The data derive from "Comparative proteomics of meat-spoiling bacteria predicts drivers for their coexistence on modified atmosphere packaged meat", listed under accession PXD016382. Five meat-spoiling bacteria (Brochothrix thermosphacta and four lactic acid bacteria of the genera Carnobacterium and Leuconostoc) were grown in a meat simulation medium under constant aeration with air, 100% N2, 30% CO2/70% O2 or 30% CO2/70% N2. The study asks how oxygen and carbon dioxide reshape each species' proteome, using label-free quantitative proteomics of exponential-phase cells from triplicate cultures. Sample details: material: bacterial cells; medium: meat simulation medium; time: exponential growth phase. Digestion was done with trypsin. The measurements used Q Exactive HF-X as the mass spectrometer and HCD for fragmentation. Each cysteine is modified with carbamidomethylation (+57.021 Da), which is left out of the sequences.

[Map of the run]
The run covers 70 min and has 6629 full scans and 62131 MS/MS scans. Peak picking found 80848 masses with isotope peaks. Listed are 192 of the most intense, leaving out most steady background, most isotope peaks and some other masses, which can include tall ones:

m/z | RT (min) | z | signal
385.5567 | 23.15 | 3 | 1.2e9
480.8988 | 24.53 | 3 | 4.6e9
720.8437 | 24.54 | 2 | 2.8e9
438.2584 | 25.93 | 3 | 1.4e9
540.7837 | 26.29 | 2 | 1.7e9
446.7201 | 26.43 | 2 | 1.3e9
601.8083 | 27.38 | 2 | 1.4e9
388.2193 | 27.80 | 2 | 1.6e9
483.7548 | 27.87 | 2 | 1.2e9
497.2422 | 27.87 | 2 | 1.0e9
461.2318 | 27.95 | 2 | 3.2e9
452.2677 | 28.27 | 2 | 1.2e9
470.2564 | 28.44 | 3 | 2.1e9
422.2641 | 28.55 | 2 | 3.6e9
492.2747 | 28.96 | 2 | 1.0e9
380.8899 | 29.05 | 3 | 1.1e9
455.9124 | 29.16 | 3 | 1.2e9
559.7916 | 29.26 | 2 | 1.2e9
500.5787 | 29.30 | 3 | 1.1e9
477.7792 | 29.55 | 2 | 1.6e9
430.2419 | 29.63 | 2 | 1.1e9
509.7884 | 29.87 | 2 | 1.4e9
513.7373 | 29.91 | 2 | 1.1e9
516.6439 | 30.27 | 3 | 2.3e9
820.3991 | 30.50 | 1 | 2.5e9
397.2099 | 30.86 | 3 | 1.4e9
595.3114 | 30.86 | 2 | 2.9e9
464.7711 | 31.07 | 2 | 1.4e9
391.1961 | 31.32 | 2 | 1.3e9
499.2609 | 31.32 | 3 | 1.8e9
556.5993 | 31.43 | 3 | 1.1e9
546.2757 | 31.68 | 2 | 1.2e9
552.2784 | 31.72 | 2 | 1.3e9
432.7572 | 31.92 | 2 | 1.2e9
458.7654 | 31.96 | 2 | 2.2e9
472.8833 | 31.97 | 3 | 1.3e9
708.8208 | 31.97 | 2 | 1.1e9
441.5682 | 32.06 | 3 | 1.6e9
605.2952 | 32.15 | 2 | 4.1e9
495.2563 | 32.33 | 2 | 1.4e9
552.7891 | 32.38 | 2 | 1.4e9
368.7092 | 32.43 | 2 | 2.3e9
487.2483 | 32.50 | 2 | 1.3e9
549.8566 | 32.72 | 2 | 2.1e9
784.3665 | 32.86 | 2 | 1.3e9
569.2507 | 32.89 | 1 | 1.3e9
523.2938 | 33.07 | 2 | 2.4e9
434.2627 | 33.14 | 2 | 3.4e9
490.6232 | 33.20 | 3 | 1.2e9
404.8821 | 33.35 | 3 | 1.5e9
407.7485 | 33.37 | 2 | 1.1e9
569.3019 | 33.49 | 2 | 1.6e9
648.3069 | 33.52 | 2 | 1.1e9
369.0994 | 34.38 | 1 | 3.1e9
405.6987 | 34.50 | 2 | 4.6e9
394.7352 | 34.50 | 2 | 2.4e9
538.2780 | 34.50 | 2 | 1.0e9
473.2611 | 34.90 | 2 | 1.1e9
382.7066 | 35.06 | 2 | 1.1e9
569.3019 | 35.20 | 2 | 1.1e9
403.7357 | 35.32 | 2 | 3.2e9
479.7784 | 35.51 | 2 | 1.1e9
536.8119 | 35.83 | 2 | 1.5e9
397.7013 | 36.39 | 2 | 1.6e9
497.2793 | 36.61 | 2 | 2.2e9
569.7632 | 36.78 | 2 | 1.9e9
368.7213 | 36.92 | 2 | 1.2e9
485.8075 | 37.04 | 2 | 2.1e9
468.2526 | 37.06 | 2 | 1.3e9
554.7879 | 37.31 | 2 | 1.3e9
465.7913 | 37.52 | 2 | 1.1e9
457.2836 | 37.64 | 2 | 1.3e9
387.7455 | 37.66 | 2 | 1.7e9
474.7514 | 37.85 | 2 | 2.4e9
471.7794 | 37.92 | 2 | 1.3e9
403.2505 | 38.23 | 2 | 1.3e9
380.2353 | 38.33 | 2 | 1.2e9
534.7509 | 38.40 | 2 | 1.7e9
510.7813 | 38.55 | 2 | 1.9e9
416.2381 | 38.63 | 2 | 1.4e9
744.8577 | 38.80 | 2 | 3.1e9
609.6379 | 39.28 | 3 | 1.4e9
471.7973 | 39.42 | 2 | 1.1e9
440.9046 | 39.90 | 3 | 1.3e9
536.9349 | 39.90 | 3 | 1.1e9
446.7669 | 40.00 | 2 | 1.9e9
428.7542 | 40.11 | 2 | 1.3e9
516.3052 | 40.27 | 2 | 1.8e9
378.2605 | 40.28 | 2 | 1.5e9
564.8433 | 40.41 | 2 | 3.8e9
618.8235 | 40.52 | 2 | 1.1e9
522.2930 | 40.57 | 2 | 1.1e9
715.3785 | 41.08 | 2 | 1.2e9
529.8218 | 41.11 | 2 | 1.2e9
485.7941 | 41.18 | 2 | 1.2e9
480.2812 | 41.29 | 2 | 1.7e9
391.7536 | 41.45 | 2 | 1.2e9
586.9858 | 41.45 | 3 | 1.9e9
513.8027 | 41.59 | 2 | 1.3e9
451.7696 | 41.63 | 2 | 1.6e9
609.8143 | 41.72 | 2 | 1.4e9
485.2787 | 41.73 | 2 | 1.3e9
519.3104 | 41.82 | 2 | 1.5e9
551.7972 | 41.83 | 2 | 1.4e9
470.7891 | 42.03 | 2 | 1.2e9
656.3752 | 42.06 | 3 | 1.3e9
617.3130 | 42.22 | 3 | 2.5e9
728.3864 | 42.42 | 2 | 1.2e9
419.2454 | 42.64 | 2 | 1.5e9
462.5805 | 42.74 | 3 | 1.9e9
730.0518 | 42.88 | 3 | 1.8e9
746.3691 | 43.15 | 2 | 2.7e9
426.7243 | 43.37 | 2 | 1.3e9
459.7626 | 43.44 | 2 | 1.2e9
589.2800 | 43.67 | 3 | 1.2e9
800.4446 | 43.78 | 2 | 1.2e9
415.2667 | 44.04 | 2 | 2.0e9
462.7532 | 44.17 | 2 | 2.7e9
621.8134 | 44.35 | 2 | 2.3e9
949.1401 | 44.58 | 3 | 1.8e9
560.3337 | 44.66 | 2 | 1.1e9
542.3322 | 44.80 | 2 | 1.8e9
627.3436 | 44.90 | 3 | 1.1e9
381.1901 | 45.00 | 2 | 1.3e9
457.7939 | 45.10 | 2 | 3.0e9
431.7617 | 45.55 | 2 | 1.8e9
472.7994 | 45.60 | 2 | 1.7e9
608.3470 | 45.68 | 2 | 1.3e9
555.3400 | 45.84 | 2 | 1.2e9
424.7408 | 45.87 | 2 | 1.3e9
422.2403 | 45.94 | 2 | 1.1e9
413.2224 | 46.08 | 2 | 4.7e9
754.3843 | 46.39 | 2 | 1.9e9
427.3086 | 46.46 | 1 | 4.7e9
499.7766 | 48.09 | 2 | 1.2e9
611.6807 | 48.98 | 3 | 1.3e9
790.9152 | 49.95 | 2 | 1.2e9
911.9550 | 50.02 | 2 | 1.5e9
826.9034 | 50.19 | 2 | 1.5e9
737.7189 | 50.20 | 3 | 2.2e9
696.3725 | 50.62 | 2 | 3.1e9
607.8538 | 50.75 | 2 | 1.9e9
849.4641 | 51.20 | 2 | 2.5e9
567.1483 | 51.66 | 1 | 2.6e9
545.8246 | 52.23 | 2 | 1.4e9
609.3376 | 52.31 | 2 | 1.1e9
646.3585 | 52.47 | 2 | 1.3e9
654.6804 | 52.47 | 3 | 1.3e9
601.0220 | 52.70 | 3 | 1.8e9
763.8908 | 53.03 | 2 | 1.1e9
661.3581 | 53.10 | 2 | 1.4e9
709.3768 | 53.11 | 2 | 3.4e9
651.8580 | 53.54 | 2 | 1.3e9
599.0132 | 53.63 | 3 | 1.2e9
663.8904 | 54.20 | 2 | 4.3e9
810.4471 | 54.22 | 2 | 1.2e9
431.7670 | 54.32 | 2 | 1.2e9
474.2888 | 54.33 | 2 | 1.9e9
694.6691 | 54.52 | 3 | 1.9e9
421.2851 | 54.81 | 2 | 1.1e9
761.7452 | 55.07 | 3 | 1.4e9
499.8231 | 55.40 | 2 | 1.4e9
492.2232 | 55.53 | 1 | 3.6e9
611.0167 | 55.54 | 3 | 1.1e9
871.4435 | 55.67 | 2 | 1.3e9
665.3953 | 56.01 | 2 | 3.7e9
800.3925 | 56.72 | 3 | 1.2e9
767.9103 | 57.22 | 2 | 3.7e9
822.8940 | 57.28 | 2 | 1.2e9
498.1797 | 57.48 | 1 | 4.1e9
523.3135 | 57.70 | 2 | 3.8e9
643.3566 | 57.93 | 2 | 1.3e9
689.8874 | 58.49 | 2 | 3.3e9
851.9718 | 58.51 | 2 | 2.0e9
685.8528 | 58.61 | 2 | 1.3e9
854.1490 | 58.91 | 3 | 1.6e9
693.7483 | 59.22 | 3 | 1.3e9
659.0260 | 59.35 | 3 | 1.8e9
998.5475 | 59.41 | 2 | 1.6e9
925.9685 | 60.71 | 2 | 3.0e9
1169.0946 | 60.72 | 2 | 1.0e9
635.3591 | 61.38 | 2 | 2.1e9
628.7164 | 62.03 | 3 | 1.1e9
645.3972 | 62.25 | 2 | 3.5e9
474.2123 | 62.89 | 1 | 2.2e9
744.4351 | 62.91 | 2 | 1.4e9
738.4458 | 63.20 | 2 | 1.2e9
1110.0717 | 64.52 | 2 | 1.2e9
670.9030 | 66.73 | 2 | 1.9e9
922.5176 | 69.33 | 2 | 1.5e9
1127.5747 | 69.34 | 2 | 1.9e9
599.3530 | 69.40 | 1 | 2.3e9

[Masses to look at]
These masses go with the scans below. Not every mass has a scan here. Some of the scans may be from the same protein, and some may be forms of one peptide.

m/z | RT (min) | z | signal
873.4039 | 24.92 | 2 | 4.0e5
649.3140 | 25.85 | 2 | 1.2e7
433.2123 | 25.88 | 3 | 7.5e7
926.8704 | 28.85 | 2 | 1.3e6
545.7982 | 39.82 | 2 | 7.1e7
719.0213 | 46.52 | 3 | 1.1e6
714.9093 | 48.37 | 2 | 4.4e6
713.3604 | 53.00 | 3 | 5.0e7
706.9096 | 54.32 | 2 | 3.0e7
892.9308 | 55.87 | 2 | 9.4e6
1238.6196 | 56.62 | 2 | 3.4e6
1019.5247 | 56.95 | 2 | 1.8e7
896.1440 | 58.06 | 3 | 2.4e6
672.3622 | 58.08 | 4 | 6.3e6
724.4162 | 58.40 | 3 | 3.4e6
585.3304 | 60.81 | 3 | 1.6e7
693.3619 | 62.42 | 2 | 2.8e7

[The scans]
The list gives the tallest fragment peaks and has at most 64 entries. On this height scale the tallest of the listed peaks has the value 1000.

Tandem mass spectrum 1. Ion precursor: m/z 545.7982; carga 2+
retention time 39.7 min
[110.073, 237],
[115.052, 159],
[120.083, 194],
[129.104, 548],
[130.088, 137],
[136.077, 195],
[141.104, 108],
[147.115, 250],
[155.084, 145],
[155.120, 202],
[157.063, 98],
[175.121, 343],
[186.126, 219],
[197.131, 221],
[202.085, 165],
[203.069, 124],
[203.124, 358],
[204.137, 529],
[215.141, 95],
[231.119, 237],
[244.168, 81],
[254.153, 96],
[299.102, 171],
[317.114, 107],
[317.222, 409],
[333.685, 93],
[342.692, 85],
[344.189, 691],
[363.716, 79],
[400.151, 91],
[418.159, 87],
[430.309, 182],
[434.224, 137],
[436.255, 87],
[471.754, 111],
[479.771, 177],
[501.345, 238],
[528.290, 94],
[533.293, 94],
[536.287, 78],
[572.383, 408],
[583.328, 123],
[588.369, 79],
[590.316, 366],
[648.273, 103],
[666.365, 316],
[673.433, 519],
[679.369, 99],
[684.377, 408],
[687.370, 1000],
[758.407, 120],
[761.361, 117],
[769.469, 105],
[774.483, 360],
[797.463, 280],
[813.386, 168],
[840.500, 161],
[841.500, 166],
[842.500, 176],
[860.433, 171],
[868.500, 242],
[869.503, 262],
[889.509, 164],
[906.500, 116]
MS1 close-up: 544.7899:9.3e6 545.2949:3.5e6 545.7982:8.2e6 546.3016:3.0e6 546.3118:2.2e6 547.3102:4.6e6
Suggested sequence: GGSDTTAALLGK (85%); alternatively GGSDTTAAILGK (10%)
Mass alone cannot separate the I and L versions.
Ion assignments (best match):
115.05	b2
129.10	y1-H2O
130.09	y1-NH3
147.12	y1
186.13	y2-H2O
202.09	b3
204.14	y2
299.10	b4-H2O
317.11	b4
317.22	y3
400.15	b5-H2O
418.16	b5
430.31	y4
436.26	y9-H2O^2
479.77	y10-H2O^2
501.35	y5
572.38	y6
673.43	y7
774.48	y8
889.51	y9

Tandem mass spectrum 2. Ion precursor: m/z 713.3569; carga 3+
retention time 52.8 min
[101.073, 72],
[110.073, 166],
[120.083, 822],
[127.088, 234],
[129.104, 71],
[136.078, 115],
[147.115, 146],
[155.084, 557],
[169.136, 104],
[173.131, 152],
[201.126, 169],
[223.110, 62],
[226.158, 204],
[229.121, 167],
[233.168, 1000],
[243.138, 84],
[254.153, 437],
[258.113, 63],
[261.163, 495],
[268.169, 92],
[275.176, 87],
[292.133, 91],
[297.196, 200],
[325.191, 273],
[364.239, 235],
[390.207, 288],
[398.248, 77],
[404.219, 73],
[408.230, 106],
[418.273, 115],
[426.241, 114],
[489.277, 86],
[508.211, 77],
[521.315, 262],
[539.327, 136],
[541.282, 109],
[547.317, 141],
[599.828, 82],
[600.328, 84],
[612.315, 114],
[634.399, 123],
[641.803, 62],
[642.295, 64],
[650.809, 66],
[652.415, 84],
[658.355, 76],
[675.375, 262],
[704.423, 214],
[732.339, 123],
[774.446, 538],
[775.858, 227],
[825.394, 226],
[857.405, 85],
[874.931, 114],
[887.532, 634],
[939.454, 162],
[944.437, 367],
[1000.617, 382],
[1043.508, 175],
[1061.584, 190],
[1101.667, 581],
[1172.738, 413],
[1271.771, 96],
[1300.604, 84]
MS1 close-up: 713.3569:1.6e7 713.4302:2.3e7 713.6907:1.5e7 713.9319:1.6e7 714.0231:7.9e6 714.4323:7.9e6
Suggested sequence: FLEVVSYQEVSNMAHEGAK (99%)
Ion assignments:
101.07	immonium Q
110.07	immonium H
120.08	immonium F
129.10	y1-H2O
136.08	immonium Y
147.12	y1
201.13	y2-NH3
229.12	internal-EV
233.17	a2
243.14	internal-LE
258.11	internal-QE
261.16	b2
275.18	y3
292.13	internal-YQ
390.21	b3
404.22	y4
489.28	b4
508.21	internal-SYQE
541.28	y5
612.32	y6
641.80	y12-H2O^2
642.30	y12-NH3^2
650.81	y12^2
675.38	b6
732.34	y13^2
775.86	y14^2
825.39	y15^2
857.41	y8
874.93	y16^2
939.45	y17^2
944.44	y9
1043.51	y10
1300.60	y12
Likely co-fragmented peptide: GPVATLLVQEGTLK/2 at m/z 713.43, with b2 155.08, b3 254.15, b4 325.19, y4 418.27, b5 426.24, b6 539.33, y5 547.32, b7 652.42, y7 774.45, y8 887.53, y9 1000.62, y10 1101.67, y12 1271.77

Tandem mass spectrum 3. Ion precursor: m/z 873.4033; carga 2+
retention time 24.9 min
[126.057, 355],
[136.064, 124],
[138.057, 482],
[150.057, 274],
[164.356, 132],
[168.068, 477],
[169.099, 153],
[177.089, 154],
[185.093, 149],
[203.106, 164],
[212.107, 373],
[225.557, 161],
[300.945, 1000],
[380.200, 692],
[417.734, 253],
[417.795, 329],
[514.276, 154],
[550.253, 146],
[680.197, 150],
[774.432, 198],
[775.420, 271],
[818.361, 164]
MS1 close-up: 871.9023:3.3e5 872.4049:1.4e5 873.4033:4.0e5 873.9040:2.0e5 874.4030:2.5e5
Suggested sequence: no reliable match

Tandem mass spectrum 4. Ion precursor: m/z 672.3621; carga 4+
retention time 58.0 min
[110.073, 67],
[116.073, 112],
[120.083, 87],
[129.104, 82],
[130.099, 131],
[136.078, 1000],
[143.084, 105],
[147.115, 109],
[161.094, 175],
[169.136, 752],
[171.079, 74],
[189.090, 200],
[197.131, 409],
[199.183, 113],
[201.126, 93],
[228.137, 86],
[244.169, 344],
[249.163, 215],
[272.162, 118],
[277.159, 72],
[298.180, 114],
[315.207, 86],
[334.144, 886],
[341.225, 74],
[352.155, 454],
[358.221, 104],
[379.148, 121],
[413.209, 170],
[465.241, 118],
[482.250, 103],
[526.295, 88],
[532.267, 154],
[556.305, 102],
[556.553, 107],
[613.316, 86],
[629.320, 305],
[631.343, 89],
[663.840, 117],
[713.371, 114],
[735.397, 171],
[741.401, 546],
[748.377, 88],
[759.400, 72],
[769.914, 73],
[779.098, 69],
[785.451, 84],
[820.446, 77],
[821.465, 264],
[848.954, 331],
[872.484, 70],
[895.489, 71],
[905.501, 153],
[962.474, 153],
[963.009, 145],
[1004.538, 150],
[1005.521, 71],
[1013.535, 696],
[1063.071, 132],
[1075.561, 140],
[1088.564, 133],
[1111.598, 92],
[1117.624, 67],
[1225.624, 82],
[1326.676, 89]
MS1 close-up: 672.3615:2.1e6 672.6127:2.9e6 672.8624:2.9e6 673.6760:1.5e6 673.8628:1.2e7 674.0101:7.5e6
Suggested sequence: STYLPVTDLGTLVTHSELQVGHYR (99%)
Ion assignments:
110.07	immonium H
136.08	immonium Y
161.09	a2
169.14	internal-PV-CO
171.08	b2-H2O
189.09	b2
197.13	internal-PV
201.13	internal-VT
228.14	internal-QV
249.16	internal-YL-CO
272.16	internal-LGT
277.16	internal-YL
298.18	internal-PVT
334.14	b3-H2O
341.23	internal-LQV
352.16	b3
413.21	internal-PVTD
465.24	b4
526.30	internal-PVTDL
532.27	y4
613.32	y10^2
631.34	y5
663.84	y11^2
713.37	y12^2
741.40	y20^3
759.40	y6
769.91	y13^2
779.10	y21^3
820.45	y14^2
848.95	y15^2
872.48	y7
905.50	y16^2
963.01	y17^2
1004.54	y18-H2O^2
1013.54	y18^2
1063.07	y19^2
1088.56	y9
1111.60	y20^2
1225.62	y10
1326.68	y11

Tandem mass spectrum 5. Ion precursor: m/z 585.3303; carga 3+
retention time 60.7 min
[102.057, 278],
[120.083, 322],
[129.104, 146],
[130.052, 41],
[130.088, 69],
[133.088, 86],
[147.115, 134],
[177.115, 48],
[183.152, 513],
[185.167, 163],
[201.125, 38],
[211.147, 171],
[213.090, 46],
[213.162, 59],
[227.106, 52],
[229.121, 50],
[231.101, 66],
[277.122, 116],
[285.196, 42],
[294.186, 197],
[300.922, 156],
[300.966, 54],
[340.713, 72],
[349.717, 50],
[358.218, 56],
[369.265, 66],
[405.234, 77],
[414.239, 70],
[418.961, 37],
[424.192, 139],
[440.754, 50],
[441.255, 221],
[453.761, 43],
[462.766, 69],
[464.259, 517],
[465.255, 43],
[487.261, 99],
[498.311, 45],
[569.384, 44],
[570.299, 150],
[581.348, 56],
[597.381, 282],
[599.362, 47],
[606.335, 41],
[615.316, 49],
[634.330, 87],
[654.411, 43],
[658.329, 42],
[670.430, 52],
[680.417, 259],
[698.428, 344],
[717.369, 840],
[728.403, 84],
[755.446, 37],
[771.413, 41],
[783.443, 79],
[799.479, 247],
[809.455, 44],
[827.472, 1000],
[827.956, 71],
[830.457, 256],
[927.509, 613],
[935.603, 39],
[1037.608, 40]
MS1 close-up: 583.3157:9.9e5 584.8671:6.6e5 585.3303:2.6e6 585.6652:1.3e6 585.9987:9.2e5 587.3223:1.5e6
Suggested sequence: VLRVETEPIFEFFK (99%)
Ion assignments:
102.06	immonium E
120.08	immonium F
129.10	y1-H2O
130.09	y1-NH3
147.12	y1
183.15	internal-PI-CO
185.17	a2
201.13	internal-VE-CO
211.15	internal-PI
213.09	internal-ET-H2O
213.16	b2
227.11	internal-EP
229.12	internal-VE
231.10	internal-ET
277.12	internal-FE
294.19	y2
340.71	b6-H2O^2
349.72	b6^2
358.22	internal-PIF
369.27	b3
405.23	b7-H2O^2
414.24	b7^2
424.19	internal-FEF
441.26	y3
453.76	b8-H2O^2
462.77	b8^2
464.26	y7^2
487.26	internal-EPIF
498.31	internal-LRVE
569.38	a5
570.30	y4
597.38	b5
634.33	internal-PIFEF
670.43	a6
680.42	b6-H2O
698.43	b6
717.37	y5
771.41	y12^2
799.48	a7
809.46	b7-H2O
827.47	b7
827.96	y13^2
830.46	y6
927.51	y7
1037.61	b9

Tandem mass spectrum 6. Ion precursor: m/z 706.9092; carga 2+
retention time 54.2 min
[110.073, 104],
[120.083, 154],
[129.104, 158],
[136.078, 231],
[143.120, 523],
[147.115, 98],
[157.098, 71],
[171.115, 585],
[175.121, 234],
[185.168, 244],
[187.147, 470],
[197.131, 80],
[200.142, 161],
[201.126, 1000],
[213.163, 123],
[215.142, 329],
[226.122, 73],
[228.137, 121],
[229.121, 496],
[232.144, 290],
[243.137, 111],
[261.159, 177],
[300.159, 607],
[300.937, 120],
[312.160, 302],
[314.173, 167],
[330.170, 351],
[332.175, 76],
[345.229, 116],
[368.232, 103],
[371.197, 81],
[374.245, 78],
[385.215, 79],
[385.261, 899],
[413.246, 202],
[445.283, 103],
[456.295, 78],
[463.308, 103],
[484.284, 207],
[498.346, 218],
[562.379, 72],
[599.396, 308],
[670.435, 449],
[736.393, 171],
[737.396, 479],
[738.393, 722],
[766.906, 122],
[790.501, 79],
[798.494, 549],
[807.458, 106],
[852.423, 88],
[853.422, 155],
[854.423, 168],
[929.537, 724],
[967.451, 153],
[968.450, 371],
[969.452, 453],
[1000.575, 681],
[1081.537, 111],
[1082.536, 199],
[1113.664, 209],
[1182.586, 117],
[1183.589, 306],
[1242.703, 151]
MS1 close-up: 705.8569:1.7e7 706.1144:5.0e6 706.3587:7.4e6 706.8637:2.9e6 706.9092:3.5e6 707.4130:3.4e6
Suggested sequence: AVELAMQATIPLR (99%)
Ion assignments:
143.12	a2
171.12	b2
175.12	y1
300.16	b3
314.17	internal-ELA
368.23	y3-NH3
385.26	y3
413.25	b4
484.28	b5
498.35	y4
599.40	y5
670.44	y6
798.49	y7
929.54	y8
1000.58	y9
1113.66	y10
1242.70	y11

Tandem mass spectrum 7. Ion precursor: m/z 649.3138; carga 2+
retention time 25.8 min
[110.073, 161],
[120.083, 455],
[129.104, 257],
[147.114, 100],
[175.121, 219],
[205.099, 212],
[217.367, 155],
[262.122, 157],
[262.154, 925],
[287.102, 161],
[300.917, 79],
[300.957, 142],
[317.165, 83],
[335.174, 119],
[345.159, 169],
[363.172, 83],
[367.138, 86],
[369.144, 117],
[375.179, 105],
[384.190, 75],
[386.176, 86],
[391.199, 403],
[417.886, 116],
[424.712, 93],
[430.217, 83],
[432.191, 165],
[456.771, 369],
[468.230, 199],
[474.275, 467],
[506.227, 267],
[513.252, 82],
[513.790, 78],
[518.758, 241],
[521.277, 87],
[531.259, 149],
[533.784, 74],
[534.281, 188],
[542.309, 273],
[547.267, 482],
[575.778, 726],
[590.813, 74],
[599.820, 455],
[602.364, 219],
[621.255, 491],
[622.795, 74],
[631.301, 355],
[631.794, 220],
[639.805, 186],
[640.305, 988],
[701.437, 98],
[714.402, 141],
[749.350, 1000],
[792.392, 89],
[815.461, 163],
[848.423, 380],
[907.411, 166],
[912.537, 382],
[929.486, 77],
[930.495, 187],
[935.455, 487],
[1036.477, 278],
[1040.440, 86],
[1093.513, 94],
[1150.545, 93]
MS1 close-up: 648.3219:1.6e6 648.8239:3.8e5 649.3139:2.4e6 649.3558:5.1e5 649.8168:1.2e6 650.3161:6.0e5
Suggested sequence: FGGTSVKDDESR (99%)
Ion assignments:
120.08	immonium F
175.12	y1
205.10	b2
262.12	b3
262.15	y2
335.17	a4
345.16	b4-H2O
363.17	b4
375.18	y6^2
391.20	y3
424.71	y7^2
432.19	b5-H2O
468.23	y8^2
506.23	y4
518.76	y9^2
531.26	b6-H2O
547.27	y10^2
575.78	y11^2
621.26	y5
640.31	parent-H2O^2
749.35	y6
792.39	b8
848.42	y7
935.46	y8
1036.48	b10
1093.51	y10
1150.55	y11

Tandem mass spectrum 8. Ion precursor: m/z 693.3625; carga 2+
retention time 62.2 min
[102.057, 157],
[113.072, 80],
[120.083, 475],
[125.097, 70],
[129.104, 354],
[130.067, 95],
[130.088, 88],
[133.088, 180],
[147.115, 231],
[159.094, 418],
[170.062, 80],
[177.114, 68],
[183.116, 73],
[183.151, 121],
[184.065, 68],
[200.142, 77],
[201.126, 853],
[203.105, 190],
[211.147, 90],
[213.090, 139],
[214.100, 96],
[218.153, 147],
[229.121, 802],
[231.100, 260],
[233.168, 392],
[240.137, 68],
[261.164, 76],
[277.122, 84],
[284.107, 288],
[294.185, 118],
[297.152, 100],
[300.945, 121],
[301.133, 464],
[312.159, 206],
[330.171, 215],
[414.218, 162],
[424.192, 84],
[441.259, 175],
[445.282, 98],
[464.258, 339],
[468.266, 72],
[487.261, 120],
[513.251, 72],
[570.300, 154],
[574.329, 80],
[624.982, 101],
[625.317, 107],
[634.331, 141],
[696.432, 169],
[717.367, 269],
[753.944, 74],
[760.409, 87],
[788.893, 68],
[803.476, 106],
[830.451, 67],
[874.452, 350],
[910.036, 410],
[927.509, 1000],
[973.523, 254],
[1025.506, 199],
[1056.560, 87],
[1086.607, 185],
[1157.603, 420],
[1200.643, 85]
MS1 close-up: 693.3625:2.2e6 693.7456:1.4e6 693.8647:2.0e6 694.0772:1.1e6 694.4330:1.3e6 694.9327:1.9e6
Compared with scan 5, the neutral mass is about 368.26 Da lighter. Recurring here: scan 5's y1, y2, y3, y4, y5, y6, y7 and y7^2. Shifted by that mass: that scan's b5 to 229.12 (b2 here), b6 to 330.17 (b3 here).
Suggested sequence: VETEPIFEFFK (99%)
Ion assignments:
102.06	immonium E
120.08	immonium F
129.10	y1-H2O
130.09	y1-NH3
147.12	y1
183.15	internal-PI-CO
201.13	a2
203.11	internal-ET-CO
211.15	internal-PI
213.09	internal-ET-H2O
229.12	b2
231.10	internal-ET
233.17	internal-IF-CO
261.16	internal-IF
277.12	internal-FE
294.19	y2
312.16	b3-H2O
330.17	b3
424.19	internal-FEF
441.26	y3
464.26	y7^2
487.26	internal-EPIF
570.30	y4
634.33	internal-PIFEF
717.37	y5
830.45	y6
927.51	y7
1056.56	y8
1157.60	y9

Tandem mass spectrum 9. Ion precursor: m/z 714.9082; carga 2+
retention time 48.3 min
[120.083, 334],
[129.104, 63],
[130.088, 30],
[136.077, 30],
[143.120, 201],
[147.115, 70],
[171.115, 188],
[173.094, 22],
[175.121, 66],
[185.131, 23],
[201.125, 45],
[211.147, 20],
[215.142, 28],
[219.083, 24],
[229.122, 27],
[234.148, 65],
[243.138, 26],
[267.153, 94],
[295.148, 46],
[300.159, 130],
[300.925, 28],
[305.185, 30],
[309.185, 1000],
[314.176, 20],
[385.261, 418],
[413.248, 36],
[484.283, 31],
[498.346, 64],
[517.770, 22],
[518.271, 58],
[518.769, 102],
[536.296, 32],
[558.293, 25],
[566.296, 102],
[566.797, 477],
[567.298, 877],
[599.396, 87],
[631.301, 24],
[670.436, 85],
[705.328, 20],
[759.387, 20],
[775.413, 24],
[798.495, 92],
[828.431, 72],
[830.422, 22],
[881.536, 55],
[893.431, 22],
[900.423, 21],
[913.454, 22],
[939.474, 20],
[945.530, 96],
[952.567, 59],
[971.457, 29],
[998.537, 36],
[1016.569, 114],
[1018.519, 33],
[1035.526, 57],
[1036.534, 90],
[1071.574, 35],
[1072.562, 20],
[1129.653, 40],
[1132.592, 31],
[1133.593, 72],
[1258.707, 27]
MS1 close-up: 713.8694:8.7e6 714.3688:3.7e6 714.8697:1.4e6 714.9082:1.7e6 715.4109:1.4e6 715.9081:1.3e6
Against scan 6, this peptide measures about 16.00 Da heavier. Recurring here: scan 6's b4, b5, y1, y3, y4, y5, y6 and y7. Shifted by that mass: that scan's y8 to 945.53, y9 to 1016.57, y10 to 1129.65, y11 to 1258.71.
Suggested sequence: AVELAM[Oxidation]QATIPLR (99%)
Ion assignments:
143.12	a2
171.12	b2
175.12	y1
300.16	b3
314.18	internal-ELA
385.26	y3
413.25	b4
484.28	b5
498.35	y4
599.40	y5
670.44	y6
759.39	b7
798.50	y7
830.42	b8
881.54	y8-CH4SO
913.45	b9-H2O
945.53	y8
952.57	y9-CH4SO
1016.57	y9
1129.65	y10
1258.71	y11

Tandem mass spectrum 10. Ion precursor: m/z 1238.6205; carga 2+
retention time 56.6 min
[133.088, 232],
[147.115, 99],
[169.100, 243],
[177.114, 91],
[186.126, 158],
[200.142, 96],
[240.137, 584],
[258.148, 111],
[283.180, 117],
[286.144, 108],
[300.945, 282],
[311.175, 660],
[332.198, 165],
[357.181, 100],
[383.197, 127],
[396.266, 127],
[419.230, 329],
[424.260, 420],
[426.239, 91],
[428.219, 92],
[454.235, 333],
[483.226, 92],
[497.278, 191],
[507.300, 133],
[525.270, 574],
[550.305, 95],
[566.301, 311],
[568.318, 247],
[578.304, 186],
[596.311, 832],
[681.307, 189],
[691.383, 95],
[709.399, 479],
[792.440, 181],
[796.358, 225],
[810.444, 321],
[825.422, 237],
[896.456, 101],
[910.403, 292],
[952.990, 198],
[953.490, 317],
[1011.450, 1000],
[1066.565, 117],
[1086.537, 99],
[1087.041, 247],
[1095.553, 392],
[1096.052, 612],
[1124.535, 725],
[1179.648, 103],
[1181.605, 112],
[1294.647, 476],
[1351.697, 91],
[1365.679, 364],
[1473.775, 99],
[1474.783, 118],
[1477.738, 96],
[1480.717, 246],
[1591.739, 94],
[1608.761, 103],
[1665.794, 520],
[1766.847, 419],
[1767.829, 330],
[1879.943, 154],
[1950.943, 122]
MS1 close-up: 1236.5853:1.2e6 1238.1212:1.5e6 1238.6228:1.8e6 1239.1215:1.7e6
Suggested sequence: N[Deamidated]GLPAAALTGQDAGIITNDDFSNAK selected as M+1 (90%)
Ion assignments:
147.12	y1
169.10	internal-PA
200.14	y2-H2O
240.14	internal-PAA
258.15	a3
286.14	b3
311.18	internal-PAAA
332.20	y3
357.18	internal-DAGI
383.20	b4
419.23	y4
424.26	internal-PAAAL
426.24	a5
454.24	b5
497.28	a6
525.27	b6
566.30	y5
568.32	a7
578.30	b7-H2O
596.31	b7
691.38	b8-H2O
709.40	b8
792.44	b9-H2O
796.36	y7
810.44	b9
910.40	y8
1011.45	y9
1086.54	y22-H2O^2
1087.04	y22-NH3^2
1095.55	y22^2
1096.05	y22^2 iso1
1124.54	y10
1181.61	b13
1294.65	y12
1351.70	b15
1365.68	y13
1480.72	y14
1591.74	y15-NH3
1608.76	y15
1665.79	y16
1766.85	y17
1879.94	y18

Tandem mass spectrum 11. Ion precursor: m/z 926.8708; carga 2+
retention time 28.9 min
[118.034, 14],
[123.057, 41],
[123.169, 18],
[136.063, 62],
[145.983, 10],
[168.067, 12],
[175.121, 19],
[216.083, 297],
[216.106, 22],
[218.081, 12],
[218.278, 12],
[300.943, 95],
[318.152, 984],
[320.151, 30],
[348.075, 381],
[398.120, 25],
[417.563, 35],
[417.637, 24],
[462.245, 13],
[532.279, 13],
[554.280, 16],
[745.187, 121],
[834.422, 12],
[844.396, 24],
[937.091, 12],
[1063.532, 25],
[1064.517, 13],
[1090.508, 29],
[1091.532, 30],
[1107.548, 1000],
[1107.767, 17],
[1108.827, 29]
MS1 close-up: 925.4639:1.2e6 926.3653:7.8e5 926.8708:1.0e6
Suggested sequence: unknown

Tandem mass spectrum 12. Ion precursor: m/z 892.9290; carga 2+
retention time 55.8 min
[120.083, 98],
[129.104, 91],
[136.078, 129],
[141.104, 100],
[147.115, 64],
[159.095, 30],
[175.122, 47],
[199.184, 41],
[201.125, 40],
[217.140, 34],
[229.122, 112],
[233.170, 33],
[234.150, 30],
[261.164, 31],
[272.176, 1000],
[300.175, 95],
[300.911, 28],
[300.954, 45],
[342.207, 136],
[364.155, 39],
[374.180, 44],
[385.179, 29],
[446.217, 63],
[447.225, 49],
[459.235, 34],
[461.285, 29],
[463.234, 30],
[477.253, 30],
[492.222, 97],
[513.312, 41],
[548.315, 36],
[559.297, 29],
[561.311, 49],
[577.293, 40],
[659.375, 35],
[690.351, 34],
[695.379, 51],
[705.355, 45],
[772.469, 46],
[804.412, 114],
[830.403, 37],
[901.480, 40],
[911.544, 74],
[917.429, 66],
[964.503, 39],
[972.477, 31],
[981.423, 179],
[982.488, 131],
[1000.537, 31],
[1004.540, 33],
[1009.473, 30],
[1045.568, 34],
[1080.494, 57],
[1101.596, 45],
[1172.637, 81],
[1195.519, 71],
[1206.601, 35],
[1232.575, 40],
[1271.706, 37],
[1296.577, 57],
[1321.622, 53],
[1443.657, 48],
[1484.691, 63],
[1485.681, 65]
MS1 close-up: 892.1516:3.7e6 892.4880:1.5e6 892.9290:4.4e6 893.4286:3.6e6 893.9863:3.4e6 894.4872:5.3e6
Suggested sequence: IDIFTDVSGM[Oxidation]MTADPR (50%); alternatively IDIFTDVSGMM[Oxidation]TADPR (50%)
The fragments leave the site open.
Ion assignments (best match):
120.08	immonium F
175.12	y1
201.13	a2
229.12	b2
233.17	internal-IF-CO
261.16	internal-IF
272.18	y2
342.21	b3
364.16	internal-FTD
385.18	internal-TADP
559.30	y5
705.36	b6
917.43	y9-CH4SO
981.42	y9
1080.49	y10
1195.52	y11
1232.58	y12-CH4SO
1296.58	y12
1443.66	y13

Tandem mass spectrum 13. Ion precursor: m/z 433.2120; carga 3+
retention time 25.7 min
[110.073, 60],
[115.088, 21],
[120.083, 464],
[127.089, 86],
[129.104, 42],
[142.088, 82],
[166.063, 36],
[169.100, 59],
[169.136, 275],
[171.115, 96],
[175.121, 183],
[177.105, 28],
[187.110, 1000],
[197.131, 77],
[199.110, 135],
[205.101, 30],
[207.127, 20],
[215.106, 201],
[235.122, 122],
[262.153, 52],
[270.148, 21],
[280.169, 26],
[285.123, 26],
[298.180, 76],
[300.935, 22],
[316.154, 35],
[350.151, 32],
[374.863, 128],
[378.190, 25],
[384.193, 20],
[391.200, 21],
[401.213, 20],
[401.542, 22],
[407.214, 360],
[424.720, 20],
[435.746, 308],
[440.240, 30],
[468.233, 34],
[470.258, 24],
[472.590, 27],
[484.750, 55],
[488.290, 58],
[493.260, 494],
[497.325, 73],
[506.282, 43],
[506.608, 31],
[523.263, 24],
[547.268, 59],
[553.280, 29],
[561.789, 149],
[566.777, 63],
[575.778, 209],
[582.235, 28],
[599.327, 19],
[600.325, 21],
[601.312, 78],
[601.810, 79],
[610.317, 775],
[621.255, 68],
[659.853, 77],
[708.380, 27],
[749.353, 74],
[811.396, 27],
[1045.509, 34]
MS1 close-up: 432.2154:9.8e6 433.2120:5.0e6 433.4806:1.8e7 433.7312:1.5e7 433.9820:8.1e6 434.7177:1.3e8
Same neutral mass as scan 7, at another charge and at about the same time. The peaks in common include that scan's y2, y3, y5, y6, y7^2, y8^2, y10^2 and y11^2.
Suggested sequence: FGGTSVKDDESR (99%)
Ion assignments:
120.08	immonium F
175.12	y1
177.11	a2
205.10	b2
262.15	y2
391.20	y3
424.72	y7^2
468.23	y8^2
547.27	y10^2
566.78	y11-H2O^2
575.78	y11^2
621.26	y5
749.35	y6

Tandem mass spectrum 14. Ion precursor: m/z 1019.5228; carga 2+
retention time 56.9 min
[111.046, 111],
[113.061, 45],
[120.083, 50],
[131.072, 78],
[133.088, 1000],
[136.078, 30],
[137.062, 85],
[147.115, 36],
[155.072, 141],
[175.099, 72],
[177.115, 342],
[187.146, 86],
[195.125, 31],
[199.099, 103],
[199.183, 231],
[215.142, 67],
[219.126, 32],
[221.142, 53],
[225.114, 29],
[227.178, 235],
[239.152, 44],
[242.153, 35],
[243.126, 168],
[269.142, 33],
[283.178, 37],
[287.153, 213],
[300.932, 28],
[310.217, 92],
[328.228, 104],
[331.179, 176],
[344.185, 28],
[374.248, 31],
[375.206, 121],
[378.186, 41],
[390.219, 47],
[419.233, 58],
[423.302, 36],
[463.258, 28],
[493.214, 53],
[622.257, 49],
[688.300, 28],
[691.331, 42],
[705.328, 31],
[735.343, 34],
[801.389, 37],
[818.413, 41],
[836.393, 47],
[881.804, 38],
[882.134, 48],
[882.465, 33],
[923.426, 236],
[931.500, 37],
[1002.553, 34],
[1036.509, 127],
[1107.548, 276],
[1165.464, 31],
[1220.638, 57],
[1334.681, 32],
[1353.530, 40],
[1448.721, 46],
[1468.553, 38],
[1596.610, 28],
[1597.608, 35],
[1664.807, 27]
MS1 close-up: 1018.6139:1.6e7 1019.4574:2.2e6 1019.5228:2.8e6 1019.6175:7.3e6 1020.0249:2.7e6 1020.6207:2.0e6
Suggested sequence: IIFSENNIAISTLEDCAK (99%)
Ion assignments:
120.08	immonium F
147.12	y1
199.18	a2
227.18	b2
344.19	internal-TLE
374.25	b3
378.19	y3
493.21	y4
622.26	y5
735.34	y6
801.39	b7-NH3
818.41	b7
836.39	y7
923.43	y8
931.50	b8
1036.51	y9
1107.55	y10
1220.64	y11
1334.68	y12
1448.72	y13
1664.81	y15

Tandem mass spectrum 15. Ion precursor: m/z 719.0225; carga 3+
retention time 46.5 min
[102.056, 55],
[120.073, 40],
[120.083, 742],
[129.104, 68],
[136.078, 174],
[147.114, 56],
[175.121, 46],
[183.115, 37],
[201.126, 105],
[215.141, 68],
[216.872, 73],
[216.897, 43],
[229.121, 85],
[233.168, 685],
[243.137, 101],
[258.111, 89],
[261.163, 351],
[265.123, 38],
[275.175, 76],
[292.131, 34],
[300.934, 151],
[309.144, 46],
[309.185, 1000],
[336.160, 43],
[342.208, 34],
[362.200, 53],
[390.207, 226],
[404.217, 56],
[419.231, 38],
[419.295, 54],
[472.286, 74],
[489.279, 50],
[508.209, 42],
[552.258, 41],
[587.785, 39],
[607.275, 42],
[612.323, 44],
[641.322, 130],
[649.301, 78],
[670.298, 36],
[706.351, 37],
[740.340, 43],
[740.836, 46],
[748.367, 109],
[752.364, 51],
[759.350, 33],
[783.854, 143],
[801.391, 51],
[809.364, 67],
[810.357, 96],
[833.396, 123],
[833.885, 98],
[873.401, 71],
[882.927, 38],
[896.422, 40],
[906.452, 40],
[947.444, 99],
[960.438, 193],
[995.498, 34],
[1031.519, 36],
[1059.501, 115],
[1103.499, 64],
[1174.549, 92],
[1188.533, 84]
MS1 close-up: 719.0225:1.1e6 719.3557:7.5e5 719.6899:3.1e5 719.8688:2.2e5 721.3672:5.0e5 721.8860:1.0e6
Suggested sequence: FLEVVSYQEVSNM[Oxidation]AHEGAK selected as M+1 (99%)
Ion assignments:
102.06	immonium E
120.08	immonium F
129.10	y1-H2O
136.08	immonium Y
147.11	y1
201.13	y2-NH3
215.14	internal-LE-CO
229.12	internal-EV
233.17	a2
243.14	internal-LE
258.11	internal-QE
261.16	b2
275.18	y3
292.13	internal-YQ
342.21	internal-LEV
390.21	b3
404.22	y4
489.28	b4
508.21	internal-SYQE
612.32	y6
740.34	y13^2
740.84	y13^2 iso1
759.35	y7
783.85	y14^2
801.39	y15-CH4SO^2
833.40	y15^2
873.40	y8
882.93	y16^2
947.44	y17^2
960.44	y9
995.50	y10-CH4SO
1059.50	y10
1188.53	y11

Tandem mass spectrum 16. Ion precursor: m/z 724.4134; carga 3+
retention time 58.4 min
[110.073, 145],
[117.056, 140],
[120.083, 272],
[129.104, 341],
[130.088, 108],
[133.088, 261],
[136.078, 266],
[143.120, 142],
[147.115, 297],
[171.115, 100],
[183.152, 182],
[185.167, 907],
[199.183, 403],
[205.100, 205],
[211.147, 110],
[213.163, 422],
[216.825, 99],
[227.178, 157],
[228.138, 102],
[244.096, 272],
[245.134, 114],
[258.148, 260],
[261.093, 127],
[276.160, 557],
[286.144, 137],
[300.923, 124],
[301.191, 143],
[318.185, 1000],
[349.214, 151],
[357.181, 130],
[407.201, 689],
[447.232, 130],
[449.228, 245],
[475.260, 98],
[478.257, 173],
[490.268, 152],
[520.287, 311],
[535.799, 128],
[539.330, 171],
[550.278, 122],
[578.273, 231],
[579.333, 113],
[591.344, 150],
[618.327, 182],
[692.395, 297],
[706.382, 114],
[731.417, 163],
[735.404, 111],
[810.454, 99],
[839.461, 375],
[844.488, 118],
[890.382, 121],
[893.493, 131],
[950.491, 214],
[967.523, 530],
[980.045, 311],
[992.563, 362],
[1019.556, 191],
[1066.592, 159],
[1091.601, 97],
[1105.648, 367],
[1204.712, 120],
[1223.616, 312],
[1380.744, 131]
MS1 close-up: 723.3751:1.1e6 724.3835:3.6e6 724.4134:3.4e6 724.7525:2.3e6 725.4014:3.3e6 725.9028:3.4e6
Suggested sequence: LVTGIAHVSNLVQFTIETTK (90%)
Ion assignments:
110.07	immonium H
120.08	immonium F
129.10	y1-H2O
130.09	y1-NH3
147.12	y1
185.17	a2
213.16	b2
258.15	internal-VTG
349.21	y3
475.26	y8-H2O^2
478.26	y4
591.34	y5
692.40	y6
731.42	b14-H2O^2
839.46	y7
950.49	y8-NH3
967.52	y8
980.05	y18^2
992.56	b10
1066.59	y9
1105.65	b11
1204.71	b12
1380.74	y12

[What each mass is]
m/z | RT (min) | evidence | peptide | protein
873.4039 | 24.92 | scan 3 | not assigned | -
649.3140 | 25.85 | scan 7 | FGGTSVKDDESR | dapG
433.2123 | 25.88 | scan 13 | FGGTSVKDDESR | dapG
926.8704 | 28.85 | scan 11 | not assigned | -
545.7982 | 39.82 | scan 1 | GGSDTTAALLGK | dapG
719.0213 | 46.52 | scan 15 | FLEVVSYQEVSNM[Oxidation]AHEGAK selected as M+1 | dapG
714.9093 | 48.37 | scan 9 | AVELAM[Oxidation]QATIPLR | dapG
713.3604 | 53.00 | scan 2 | FLEVVSYQEVSNMAHEGAK | dapG
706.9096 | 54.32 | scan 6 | AVELAMQATIPLR | dapG
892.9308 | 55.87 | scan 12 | IDIFTDVSGM[Oxidation]MTADPR (site uncertain) | dapG
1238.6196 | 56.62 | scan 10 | N[Deamidated]GLPAAALTGQDAGIITNDDFSNAK selected as M+1 | dapG
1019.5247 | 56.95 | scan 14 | IIFSENNIAISTLEDCAK | dapG
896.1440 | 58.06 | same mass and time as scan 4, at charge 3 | STYLPVTDLGTLVTHSELQVGHYR | dapG
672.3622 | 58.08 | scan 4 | STYLPVTDLGTLVTHSELQVGHYR | dapG
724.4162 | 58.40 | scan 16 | LVTGIAHVSNLVQFTIETTK | dapG
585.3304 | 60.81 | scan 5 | VLRVETEPIFEFFK | dapG
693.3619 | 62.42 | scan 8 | VETEPIFEFFK | dapG

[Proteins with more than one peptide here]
- Scans 1, 2, 4, 5, 6, 7, 8, 9, 10, 12, 13, 14, 15 and 16: 11 peptides of Aspartokinase (dapG, A0AAW9K5G3). These scans cover residues 8-19, 93-131, 156-167, 174-189, 196-214, 220-232, 235-278 and 319-336 of its 396 residues.